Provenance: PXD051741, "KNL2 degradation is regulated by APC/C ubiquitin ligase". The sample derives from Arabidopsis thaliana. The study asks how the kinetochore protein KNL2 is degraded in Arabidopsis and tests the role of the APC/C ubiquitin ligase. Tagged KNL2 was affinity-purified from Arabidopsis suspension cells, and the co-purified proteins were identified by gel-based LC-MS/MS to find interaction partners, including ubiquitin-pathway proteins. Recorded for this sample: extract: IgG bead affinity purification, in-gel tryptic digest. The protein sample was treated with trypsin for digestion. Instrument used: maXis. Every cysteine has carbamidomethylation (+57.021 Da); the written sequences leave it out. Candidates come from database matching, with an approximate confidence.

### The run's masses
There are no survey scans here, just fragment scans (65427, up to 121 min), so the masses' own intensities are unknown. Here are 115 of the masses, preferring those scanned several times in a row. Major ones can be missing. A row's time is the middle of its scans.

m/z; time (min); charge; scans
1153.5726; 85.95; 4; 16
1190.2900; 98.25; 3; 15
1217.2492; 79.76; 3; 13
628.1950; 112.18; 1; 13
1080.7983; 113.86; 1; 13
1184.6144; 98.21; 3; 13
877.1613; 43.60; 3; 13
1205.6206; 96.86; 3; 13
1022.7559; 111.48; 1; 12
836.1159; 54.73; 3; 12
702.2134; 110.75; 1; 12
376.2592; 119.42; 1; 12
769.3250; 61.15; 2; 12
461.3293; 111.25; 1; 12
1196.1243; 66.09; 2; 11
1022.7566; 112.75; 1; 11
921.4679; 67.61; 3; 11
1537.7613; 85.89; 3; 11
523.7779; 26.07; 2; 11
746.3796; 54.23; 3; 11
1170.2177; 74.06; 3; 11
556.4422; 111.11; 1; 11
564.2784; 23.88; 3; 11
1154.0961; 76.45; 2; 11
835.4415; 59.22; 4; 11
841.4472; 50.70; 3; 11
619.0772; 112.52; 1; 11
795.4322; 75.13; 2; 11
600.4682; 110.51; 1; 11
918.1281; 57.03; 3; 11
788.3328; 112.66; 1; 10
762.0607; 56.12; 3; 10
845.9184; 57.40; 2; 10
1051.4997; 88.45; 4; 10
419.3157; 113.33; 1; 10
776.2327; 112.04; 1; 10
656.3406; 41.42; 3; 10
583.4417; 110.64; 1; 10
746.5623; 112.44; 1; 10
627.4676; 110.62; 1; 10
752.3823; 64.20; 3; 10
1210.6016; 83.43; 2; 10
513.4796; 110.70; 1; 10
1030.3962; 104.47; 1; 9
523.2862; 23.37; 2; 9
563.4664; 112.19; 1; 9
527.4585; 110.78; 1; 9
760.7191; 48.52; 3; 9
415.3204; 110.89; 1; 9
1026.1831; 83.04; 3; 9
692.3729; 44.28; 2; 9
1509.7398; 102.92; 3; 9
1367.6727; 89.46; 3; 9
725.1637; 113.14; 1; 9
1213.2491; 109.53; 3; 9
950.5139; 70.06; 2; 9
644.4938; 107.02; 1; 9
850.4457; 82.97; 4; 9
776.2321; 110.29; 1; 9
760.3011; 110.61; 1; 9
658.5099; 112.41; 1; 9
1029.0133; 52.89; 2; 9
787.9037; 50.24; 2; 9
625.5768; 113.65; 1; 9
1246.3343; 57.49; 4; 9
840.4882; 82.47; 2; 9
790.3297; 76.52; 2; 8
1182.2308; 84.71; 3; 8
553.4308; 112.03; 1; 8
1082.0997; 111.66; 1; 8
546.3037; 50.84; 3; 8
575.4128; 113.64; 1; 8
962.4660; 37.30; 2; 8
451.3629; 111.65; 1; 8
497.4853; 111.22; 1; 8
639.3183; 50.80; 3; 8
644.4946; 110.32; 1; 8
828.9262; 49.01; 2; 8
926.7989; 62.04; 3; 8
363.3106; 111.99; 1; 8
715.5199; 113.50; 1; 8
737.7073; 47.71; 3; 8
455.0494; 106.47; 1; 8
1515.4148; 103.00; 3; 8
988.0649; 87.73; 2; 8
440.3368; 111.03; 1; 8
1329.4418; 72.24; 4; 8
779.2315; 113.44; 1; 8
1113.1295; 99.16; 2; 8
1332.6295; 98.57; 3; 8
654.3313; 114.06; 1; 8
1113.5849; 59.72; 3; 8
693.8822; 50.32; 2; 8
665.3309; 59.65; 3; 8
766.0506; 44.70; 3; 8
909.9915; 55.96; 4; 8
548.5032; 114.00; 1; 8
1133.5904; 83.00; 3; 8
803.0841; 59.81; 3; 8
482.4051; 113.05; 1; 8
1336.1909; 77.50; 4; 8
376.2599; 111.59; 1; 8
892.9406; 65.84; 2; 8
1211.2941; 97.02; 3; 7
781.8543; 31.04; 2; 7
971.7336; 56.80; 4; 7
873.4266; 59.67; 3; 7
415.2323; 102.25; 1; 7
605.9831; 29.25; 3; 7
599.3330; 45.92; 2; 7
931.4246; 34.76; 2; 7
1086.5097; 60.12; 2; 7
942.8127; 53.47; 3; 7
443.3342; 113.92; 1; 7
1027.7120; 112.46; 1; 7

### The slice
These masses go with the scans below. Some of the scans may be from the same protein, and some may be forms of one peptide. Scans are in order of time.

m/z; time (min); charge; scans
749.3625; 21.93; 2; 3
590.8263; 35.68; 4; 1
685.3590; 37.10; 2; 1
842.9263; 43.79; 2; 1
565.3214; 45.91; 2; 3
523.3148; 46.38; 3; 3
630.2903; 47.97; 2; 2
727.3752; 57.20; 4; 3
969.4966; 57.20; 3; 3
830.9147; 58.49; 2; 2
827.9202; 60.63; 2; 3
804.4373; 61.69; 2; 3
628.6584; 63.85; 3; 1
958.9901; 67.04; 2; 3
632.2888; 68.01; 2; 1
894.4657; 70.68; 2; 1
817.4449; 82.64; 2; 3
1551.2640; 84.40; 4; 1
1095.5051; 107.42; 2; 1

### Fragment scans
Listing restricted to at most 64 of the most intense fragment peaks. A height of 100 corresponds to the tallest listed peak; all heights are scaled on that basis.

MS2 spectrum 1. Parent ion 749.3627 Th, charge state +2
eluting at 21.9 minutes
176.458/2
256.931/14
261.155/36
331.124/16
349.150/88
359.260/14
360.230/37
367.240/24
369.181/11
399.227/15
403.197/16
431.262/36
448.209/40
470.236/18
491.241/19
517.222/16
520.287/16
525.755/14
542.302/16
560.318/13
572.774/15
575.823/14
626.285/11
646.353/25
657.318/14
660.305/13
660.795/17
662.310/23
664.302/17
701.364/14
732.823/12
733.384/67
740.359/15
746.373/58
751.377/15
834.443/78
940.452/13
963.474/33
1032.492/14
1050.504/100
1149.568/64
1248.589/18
Annotated peaks: 261.155 y2+, 360.230 y3+, 431.262 y4+, 646.353 y6+, 733.384 y7+, 834.443 y8+, 963.474 y9+, 1050.504 y10+, 525.755 y10++, 1149.568 y11+, 349.150 b3+, 664.302 b6+, 542.302 y5-NH3+, 1032.492 y10-H2O+, 740.359 precursor-H2O++
Likeliest peptide: GYQVSETSSQAVNK - firm, 99%

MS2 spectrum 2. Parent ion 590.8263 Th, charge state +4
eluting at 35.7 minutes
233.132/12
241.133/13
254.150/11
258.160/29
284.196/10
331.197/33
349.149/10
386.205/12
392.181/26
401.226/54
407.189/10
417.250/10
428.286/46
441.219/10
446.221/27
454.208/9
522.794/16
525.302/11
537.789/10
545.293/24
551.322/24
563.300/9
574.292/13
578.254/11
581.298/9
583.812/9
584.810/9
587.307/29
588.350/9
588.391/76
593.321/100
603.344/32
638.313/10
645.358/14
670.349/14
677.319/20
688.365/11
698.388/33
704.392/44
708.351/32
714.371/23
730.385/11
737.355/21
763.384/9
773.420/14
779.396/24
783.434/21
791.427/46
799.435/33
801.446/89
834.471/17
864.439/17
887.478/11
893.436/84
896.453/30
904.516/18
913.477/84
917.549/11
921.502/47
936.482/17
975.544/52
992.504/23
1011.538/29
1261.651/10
Annotated peaks: -
Likeliest peptide: no confident match
Part of the spectrum fits: WVNAYVDPSK, charge 2, m/z 589.80; its peaks: 331.197 y3+, 446.221 y4+, 545.293 y5+, 779.396 y7+, 893.436 y8+, 992.504 y9+

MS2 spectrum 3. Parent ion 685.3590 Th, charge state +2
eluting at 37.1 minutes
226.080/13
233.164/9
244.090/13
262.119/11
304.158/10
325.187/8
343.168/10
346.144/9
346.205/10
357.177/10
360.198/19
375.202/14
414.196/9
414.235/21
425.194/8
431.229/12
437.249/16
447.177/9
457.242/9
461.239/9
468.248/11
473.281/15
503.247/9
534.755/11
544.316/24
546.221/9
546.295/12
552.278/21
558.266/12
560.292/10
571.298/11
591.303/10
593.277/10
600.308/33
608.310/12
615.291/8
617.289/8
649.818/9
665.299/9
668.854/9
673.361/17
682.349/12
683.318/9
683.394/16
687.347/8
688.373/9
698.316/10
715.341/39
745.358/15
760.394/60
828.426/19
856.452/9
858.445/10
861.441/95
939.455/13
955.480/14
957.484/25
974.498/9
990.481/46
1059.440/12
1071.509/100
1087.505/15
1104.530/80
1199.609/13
Annotated peaks: 437.249 y3+, 552.278 y4+, 715.341 y5+, 828.426 y6+, 1071.509 y8+, 1199.609 y9+, 600.308 y9++, 414.235 b4+, 698.316 y5-NH3+, 939.455 y7-NH3+, 591.303 y9-H2O++, 357.177 internal DQI
Likeliest peptide: GLKDQIYDVYR - firm, 99%

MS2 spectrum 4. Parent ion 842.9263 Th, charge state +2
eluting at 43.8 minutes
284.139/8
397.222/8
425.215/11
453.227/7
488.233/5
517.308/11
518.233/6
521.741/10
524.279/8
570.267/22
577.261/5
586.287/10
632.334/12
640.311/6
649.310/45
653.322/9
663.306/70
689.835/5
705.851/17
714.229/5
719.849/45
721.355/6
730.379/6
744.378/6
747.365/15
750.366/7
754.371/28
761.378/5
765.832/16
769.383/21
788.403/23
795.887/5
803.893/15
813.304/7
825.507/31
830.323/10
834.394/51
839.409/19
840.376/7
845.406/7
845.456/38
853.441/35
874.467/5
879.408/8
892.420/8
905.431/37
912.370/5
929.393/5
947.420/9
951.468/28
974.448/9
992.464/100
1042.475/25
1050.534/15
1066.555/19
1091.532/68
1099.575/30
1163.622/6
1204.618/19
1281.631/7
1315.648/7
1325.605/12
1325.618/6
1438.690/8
Annotated peaks: 577.261 y5+, 761.378 y7+, 874.467 y8+, 1099.575 y11+, 1315.648 y13+, 586.287 b6+, 754.371 b8+
Likeliest peptide: GAQLSEPAGLAITEN(deam)GR - tentative, 40%

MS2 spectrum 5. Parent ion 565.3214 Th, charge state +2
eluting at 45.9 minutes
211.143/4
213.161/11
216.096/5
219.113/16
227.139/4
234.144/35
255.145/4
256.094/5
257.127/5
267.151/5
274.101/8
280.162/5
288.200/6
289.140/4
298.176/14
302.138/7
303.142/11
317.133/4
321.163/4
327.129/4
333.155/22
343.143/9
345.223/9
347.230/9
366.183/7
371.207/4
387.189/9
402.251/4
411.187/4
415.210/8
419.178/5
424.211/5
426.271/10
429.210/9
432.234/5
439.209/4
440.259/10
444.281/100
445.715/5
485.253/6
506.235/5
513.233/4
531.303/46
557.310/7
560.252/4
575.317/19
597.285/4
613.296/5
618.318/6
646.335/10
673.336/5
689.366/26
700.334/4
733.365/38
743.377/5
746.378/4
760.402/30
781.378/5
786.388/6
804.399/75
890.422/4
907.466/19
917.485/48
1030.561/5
Annotated peaks: 432.234 y3+, 531.303 y4+, 646.335 y5+, 733.365 y6+, 804.399 y7+, 917.485 y8+, 1030.561 y9+, 213.161 b2+, 415.210 y3-NH3+, 786.388 y7-H2O+, 256.094 internal ASD-H2O, 274.101 internal ASD, 387.189 internal IASD
Likeliest peptide: VLIASDVWAR - firm, 99%

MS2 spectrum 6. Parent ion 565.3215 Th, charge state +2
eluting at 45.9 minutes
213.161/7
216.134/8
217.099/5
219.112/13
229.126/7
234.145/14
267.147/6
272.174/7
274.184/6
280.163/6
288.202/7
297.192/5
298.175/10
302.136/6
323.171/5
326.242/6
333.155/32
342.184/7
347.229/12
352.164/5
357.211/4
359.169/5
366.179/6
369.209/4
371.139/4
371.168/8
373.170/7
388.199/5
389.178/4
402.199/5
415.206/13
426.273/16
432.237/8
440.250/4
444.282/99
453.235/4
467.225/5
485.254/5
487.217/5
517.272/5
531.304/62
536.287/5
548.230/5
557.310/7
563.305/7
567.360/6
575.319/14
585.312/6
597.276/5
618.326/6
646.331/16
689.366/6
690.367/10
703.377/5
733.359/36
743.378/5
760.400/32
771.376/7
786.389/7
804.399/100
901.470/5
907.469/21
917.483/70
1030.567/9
The same precursor as scan 5 and at about the same time. Shared peaks include scan 5's b2+, y3+, y4+, y5+, y6+, y7+, y8+ and y9+.
Annotated peaks: 432.237 y3+, 531.304 y4+, 646.331 y5+, 733.359 y6+, 804.399 y7+, 917.483 y8+, 1030.567 y9+, 213.161 b2+, 326.242 b3+, 415.206 y3-NH3+, 786.389 y7-H2O+, 302.136 internal SDV, 373.170 internal ASDV
Likeliest peptide: VLIASDVWAR - firm, 99%

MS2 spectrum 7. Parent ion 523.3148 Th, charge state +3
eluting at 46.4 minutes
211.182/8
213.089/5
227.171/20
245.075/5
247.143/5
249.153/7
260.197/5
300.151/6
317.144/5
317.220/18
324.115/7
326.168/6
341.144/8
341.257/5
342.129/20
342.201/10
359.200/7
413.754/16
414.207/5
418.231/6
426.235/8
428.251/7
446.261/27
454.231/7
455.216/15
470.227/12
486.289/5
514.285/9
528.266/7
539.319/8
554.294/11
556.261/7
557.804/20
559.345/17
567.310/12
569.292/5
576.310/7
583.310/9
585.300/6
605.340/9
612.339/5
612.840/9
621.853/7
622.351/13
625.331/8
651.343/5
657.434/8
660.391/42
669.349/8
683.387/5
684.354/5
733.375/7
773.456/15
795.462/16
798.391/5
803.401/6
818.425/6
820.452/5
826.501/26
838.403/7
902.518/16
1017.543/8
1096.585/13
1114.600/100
Annotated peaks: 260.197 y2+, 317.220 y3+, 446.261 y4+, 559.345 y5+, 660.391 y6+, 902.518 y8+, 1017.543 y9+, 1114.600 y10+, 557.804 y10++, 621.853 y11++, 795.462 b7+, 428.251 y4-H2O+, 1096.585 y10-H2O+, 612.840 y11-H2O++, 213.089 internal PD, 245.075 internal DE, 341.257 internal LVK, 342.129 internal PDE, 455.216 internal PDEL, 470.227 internal KPDE, 556.261 internal PDELT, 669.349 internal PDELTL
Likeliest peptide: ILVKPDELTLEGIK - firm, 99%

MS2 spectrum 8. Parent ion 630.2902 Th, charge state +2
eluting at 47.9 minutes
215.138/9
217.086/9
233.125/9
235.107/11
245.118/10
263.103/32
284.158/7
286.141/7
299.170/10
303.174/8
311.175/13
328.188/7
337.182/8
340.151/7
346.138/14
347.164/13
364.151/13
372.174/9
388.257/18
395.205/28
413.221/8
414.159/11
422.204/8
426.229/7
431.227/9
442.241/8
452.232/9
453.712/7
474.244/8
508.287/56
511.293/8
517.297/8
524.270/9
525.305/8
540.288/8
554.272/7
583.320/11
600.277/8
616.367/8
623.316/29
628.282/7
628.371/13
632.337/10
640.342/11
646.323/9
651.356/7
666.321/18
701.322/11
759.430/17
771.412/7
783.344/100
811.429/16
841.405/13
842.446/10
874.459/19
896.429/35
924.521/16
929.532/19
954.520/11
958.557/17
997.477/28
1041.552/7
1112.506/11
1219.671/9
Annotated peaks: 395.205 y3+, 508.287 y4+, 623.316 y5+, 783.344 y6+, 896.429 y7+, 997.477 y8+, 1112.506 y9+, 263.103 b2+, 364.151 b3+, 346.138 b3-H2O+, 235.107 a2+
Likeliest peptide: FDTLCDLYGR - firm, 99%

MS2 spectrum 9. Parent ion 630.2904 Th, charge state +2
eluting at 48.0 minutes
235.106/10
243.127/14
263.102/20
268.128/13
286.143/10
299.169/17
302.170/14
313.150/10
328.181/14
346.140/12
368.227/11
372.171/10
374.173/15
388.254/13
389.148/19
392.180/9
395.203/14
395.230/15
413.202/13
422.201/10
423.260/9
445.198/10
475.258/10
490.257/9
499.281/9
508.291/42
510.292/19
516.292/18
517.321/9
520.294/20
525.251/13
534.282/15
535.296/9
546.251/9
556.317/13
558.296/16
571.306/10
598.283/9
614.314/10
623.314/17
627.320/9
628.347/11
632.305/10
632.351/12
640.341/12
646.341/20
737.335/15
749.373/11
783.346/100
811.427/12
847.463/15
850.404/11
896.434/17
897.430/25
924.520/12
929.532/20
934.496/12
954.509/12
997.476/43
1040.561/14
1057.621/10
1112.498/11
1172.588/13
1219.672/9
The same precursor as scan 8 and at about the same time. Shared peaks include scan 8's b2+, y3+, y4+, y5+, y6+, y7+, y8+ and y9+.
Annotated peaks: 395.203 y3+, 508.291 y4+, 623.314 y5+, 783.346 y6+, 392.180 y6++, 896.434 y7+, 997.476 y8+, 1112.498 y9+, 263.102 b2+, 346.140 b3-H2O+, 235.106 a2+, 389.148 internal LCD
Likeliest peptide: FDTLCDLYGR - firm, 99%

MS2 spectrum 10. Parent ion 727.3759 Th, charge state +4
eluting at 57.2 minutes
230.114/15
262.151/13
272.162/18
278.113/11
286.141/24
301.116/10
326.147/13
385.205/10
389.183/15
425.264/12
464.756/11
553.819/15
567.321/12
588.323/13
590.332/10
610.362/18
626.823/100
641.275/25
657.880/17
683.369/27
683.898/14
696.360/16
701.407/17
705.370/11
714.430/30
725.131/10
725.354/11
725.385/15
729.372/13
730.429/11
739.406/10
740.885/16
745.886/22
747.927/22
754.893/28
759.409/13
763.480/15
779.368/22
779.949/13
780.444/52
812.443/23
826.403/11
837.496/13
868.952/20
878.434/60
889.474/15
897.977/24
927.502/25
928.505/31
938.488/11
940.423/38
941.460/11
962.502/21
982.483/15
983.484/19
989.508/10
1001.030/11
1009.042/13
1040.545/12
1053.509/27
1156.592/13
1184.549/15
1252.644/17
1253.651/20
Annotated peaks: 425.264 y3+, 588.323 y4+, 701.407 y5+, 927.502 y7+, 1252.644 y10+, 626.823 y10++, 683.369 y11++, 740.885 y12++, 286.141 b3+, 385.205 b4+, 812.443 y6-H2O+, 696.360 b7-NH3+, 705.370 b13-NH3++, 326.147 internal PNN, 1253.651 y10+ iso1
Likeliest peptide: GIDVQTVSHVINYDIPNNPELYIHR - good, 90%

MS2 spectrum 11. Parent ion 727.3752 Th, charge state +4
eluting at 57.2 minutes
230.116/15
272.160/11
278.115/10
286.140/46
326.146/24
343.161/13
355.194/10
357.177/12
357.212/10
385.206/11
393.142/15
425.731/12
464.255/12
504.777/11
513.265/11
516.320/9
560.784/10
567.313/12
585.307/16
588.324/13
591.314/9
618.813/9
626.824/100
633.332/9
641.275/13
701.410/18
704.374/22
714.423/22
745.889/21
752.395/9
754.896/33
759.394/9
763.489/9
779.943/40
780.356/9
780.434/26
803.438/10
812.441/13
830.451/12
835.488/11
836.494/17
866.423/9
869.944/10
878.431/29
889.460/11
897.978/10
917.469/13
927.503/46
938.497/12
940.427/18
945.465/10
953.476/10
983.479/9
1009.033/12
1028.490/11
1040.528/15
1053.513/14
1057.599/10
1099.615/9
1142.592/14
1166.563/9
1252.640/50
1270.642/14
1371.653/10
The same precursor as scan 10 and at about the same time. The peaks in common include scan 10's b3+, b4+, y4+, y5+, y7+, y10+ and y10++.
Annotated peaks: 588.324 y4+, 701.410 y5+, 830.451 y6+, 927.503 y7+, 464.255 y7++, 1252.640 y10+, 626.824 y10++, 286.140 b3+, 385.206 b4+, 513.265 b5+, 812.441 y6-H2O+, 357.212 a4+, 326.146 internal PNN, 343.161 internal DVQ, 393.142 internal NYD
Likeliest peptide: GIDVQTVSHVINYDIPNNPELYIHR - good, 90%

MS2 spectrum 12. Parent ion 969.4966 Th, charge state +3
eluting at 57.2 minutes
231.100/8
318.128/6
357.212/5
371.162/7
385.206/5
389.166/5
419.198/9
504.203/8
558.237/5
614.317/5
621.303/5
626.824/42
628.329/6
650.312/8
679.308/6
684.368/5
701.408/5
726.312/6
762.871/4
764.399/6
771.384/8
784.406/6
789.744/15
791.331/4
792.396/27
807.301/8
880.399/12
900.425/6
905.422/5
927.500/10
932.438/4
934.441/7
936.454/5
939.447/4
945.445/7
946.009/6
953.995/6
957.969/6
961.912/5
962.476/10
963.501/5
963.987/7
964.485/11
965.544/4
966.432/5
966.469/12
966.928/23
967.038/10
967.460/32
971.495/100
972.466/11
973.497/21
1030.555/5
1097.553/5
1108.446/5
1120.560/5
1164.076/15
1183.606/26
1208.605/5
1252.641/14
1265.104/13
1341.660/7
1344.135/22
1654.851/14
Same neutral mass as scan 11, in a different charge state and at about the same time. The peaks in common include scan 11's b4+, y5+, y7+, y10+ and y10++.
Annotated peaks: 701.408 y5+, 927.500 y7+, 1252.641 y10+, 626.824 y10++, 1097.553 y18++, 385.206 b4+, 614.317 b6+, 771.384 b14++, 1654.851 b15+, 762.871 b14-NH3++, 357.212 a4+, 963.501 precursor-H2O+++
Likeliest peptide: GIDVQTVSHVINYDIPNNPELYIHR - good, 90%

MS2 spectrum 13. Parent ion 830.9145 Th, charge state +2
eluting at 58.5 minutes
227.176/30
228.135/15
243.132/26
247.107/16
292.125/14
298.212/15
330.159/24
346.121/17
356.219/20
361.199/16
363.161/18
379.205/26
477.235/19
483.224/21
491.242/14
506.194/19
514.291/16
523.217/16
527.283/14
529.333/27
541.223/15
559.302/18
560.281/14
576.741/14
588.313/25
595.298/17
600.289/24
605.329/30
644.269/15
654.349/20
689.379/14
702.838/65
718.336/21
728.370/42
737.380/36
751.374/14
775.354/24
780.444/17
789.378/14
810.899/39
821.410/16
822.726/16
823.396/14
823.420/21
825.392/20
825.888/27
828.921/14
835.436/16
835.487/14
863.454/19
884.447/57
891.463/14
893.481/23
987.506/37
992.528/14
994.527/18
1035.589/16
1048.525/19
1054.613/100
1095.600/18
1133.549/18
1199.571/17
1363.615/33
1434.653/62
Annotated peaks: 737.380 y6+, 884.447 y7+, 1363.615 y12+, 1434.653 y13+, 227.176 b2+, 298.212 b3+, 527.283 b6+
Likeliest peptide: LLAGGDSYFSENLFK - good, 90%

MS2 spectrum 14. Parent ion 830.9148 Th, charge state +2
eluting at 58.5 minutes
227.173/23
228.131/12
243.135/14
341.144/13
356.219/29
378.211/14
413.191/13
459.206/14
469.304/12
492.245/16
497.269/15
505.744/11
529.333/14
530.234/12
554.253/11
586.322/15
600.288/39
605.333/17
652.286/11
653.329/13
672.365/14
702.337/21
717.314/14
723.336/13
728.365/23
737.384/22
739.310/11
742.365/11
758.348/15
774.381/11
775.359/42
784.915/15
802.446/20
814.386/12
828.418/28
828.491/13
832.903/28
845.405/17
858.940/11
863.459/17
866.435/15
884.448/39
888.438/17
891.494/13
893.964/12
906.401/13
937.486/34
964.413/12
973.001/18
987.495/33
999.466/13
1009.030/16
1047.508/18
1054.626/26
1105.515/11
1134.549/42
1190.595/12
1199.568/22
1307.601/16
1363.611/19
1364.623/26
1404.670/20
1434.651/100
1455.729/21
Same precursor as scan 13 and at about the same time. The peaks in common include that scan's b2+, y6+, y7+, y12+ and y13+.
Annotated peaks: 737.384 y6+, 884.448 y7+, 1047.508 y8+, 1134.549 y9+, 1363.611 y12+, 1434.651 y13+, 774.381 y14++, 227.173 b2+, 866.435 y7-H2O+, 1364.623 y12+ iso1
Likeliest peptide: LLAGGDSYFSENLFK - firm, 99%

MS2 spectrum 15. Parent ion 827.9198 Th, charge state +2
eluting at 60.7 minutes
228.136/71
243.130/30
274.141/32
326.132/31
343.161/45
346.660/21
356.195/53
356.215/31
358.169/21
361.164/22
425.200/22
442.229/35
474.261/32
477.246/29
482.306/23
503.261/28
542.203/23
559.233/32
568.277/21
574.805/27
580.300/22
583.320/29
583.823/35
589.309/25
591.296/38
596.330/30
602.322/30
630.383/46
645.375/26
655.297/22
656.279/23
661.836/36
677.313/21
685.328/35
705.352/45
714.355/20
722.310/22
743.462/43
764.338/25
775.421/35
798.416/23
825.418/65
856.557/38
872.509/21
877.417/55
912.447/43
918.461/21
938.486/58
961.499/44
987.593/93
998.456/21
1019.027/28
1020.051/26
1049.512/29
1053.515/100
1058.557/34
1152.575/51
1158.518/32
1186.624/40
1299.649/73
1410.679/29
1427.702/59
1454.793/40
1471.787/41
Annotated peaks: 591.296 y5+, 775.421 y7+, 938.486 y8+, 1053.515 y9+, 1152.575 y10+, 1299.649 y11+, 1427.702 y12+, 714.355 y12++, 228.136 b2+, 356.195 b3+, 503.261 b4+, 602.322 b5+, 568.277 y10-NH3++, 1410.679 y12-NH3+, 705.352 y12-H2O++
Likeliest peptide: VQQFVDYIADLESK - firm, 99%

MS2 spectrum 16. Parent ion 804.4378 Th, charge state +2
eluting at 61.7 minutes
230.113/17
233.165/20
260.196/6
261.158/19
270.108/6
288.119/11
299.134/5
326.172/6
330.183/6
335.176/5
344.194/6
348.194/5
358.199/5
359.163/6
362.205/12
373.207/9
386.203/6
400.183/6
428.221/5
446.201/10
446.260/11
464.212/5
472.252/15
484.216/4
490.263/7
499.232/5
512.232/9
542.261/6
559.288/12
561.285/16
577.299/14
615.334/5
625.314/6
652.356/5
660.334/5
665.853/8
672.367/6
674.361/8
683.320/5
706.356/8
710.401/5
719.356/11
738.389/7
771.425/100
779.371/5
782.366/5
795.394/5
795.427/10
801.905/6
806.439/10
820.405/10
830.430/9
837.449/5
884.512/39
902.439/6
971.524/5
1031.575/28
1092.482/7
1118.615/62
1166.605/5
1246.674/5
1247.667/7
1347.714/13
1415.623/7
Annotated peaks: 260.196 y2+, 446.260 y4+, 561.285 y5+, 674.361 y6+, 771.425 y7+, 884.512 y8+, 1031.575 y9+, 1118.615 y10+, 1246.674 y11+, 1347.714 y12+, 261.158 b2+, 362.205 b3+, 490.263 b4+, 577.299 b5+, 837.449 b7+, 615.334 y11-NH3++, 665.853 y12-NH3++, 344.194 b3-H2O+, 472.252 b4-H2O+, 559.288 b5-H2O+, 706.356 b6-H2O+, 233.165 a2+, 795.427 precursor-H2O++, 230.113 internal TQ, 326.172 internal PLD, 464.212 internal FTQS, 512.232 internal PLDGE, 625.314 internal PLDGEI, 1247.667 y11+ iso1
Likeliest peptide: LFTQSFLPLDGEIK - firm, 99%

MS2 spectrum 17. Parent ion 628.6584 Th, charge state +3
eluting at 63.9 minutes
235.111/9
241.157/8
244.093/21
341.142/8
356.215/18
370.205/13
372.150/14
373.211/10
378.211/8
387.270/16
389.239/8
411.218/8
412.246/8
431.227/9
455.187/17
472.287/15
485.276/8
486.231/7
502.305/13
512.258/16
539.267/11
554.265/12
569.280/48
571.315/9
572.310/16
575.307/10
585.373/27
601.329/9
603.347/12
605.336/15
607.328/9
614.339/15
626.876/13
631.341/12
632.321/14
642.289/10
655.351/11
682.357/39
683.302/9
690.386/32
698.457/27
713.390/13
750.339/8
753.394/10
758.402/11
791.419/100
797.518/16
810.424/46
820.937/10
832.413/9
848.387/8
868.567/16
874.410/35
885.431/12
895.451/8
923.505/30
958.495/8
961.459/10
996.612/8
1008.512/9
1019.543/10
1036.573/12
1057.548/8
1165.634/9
Annotated peaks: 512.258 y4+, 569.280 y5+, 682.357 y6+, 810.424 y7+, 923.505 y8+, 1036.573 y9+, 1165.634 y10+, 713.390 y12++, 820.937 y14++, 244.093 b2+, 372.150 b3+, 848.387 b7+, 961.459 b8+, 1019.543 y9-NH3+, 631.341 y11-NH3++, 356.215 internal LEL
Likeliest peptide: DQQSFLELLQLGEAHR - firm, 99%

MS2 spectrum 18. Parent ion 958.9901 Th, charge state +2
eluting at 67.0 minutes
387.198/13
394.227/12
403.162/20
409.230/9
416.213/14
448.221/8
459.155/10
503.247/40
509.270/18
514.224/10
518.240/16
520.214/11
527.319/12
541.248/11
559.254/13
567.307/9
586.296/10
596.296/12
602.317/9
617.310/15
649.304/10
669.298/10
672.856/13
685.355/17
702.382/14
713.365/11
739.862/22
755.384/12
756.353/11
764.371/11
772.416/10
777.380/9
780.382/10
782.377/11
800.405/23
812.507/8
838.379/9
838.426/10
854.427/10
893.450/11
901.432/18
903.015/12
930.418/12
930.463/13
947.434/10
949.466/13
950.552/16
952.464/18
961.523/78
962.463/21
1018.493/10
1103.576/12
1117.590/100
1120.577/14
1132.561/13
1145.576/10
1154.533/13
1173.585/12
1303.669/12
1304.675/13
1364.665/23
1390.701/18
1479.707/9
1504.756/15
Annotated peaks: 416.213 y4+, 503.247 y5+, 602.317 y6+, 772.416 y8+, 1117.590 y11+, 1303.669 y12+, 1390.701 y13+, 1504.756 y14+, 800.405 b7+, 1145.576 b10+, 755.384 y8-NH3+, 509.270 b5-H2O+, 596.296 b6-H2O+, 782.377 b7-H2O+, 1304.675 y12+ iso1
Likeliest peptide: ELGINSWPTFAVVSPN(deam)GK - good, 85%

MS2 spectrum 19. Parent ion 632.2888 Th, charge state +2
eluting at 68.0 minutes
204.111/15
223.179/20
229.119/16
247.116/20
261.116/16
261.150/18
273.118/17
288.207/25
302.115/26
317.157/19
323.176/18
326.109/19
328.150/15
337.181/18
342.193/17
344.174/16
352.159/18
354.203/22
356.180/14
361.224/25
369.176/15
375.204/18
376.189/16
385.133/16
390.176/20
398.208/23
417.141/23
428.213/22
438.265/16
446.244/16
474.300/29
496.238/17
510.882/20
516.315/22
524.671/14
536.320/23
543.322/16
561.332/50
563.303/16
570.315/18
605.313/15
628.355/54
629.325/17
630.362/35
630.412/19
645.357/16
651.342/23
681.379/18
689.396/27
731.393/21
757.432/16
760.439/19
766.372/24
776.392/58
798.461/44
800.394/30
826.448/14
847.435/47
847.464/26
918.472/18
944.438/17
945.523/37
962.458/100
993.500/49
Annotated peaks: 288.207 y2+, 516.315 y4+, 645.357 y5+, 776.392 y6+, 847.435 y7+, 962.458 y8+, 302.115 b2+, 417.141 b3+, 944.438 y8-H2O+
Likeliest peptide: DWDAMEDLLR - firm, 99%

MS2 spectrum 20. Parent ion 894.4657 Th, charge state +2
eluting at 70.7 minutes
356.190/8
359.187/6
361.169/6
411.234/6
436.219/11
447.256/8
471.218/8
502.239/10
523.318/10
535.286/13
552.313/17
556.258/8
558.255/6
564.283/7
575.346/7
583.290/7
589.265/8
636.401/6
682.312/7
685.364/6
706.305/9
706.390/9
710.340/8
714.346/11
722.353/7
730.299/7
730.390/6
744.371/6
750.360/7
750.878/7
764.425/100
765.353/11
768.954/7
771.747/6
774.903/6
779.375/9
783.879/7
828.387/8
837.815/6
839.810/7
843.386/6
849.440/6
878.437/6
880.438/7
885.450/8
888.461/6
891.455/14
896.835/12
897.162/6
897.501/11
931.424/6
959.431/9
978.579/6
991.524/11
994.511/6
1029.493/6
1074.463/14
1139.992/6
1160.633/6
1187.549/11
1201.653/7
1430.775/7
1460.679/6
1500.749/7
Annotated peaks: -
Likeliest peptide: no confident match

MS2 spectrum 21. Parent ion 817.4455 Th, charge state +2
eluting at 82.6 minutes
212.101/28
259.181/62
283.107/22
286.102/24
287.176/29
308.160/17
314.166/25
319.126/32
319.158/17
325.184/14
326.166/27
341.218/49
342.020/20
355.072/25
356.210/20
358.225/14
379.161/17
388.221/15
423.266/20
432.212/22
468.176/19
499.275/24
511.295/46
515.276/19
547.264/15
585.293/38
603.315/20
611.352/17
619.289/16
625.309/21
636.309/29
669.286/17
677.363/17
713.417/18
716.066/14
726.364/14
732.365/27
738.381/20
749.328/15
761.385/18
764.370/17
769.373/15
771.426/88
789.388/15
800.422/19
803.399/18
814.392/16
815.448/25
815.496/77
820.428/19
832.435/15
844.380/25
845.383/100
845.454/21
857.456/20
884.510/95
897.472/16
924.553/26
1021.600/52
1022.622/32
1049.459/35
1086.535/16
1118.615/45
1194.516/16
Annotated peaks: 771.426 y7+, 884.510 y8+, 1118.615 y10+, 287.176 b2+, 388.221 b3+, 603.315 b5+, 845.454 b7-H2O+, 259.181 a2+
Likeliest peptide: (+26)-LFTQSFLPLDGEIK - tentative, 40%

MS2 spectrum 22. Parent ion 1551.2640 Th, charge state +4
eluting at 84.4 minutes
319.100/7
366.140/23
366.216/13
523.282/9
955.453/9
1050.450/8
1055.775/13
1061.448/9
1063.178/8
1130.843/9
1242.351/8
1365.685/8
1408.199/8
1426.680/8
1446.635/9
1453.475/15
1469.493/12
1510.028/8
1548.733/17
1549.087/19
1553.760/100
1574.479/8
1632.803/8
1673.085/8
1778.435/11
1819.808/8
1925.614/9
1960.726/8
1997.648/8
Annotated peaks: -
Likeliest peptide: no peptide assigned

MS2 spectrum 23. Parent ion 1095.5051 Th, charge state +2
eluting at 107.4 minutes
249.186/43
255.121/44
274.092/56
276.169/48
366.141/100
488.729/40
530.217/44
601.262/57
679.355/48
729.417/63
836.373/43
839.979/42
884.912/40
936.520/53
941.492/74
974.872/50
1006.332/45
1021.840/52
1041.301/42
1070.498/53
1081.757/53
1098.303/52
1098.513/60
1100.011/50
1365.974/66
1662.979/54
Annotated peaks: -
Likeliest peptide: not identified

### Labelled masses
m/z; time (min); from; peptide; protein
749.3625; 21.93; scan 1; GYQVSETSSQAVNK; Uncharacterized protein (Q9LHM0)
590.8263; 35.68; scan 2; unknown; -
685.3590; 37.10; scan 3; GLKDQIYDVYR; RH34
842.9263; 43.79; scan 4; GAQLSEPAGLAITEN(deam)GR (only a guess); SOQ1, if the peptide is right
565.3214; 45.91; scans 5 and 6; VLIASDVWAR; RH34
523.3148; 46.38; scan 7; ILVKPDELTLEGIK; RH34
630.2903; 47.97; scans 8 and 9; FDTLCDLYGR; RH34
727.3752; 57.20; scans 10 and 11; GIDVQTVSHVINYDIPNNPELYIHR; RH34
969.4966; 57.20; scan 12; GIDVQTVSHVINYDIPNNPELYIHR; RH34
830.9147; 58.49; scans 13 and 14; LLAGGDSYFSENLFK; a variant or close relative of SOQ1
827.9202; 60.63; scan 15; VQQFVDYIADLESK; SOQ1
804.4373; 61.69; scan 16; LFTQSFLPLDGEIK; CSE
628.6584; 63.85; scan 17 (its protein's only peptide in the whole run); DQQSFLELLQLGEAHR; KINUA (rests on one peptide)
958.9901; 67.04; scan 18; ELGINSWPTFAVVSPN(deam)GK; SOQ1
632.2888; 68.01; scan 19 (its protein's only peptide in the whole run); DWDAMEDLLR; ARP7 (rests on one peptide)
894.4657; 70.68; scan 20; unknown; -
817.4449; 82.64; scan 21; (+26)-LFTQSFLPLDGEIK (only a guess); CSE, if the peptide is right
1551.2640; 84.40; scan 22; unknown; -
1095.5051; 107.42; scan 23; unknown; -

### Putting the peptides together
- Scans 3, 5, 6, 7, 8, 9, 10, 11 and 12: 5 peptides of DEAD-box ATP-dependent RNA helicase 34 (RH34, Q9C8J1). These scans cover residues 180-190, 223-236, 249-258 and 314-348 of its 392 residues.
- Scans 13, 14, 15 and 18: 3 peptides of Protein SUPPRESSOR OF QUENCHING 1, chloroplastic (SOQ1, Q8VZ10) or of its close relatives. Scan 4 may belong here too.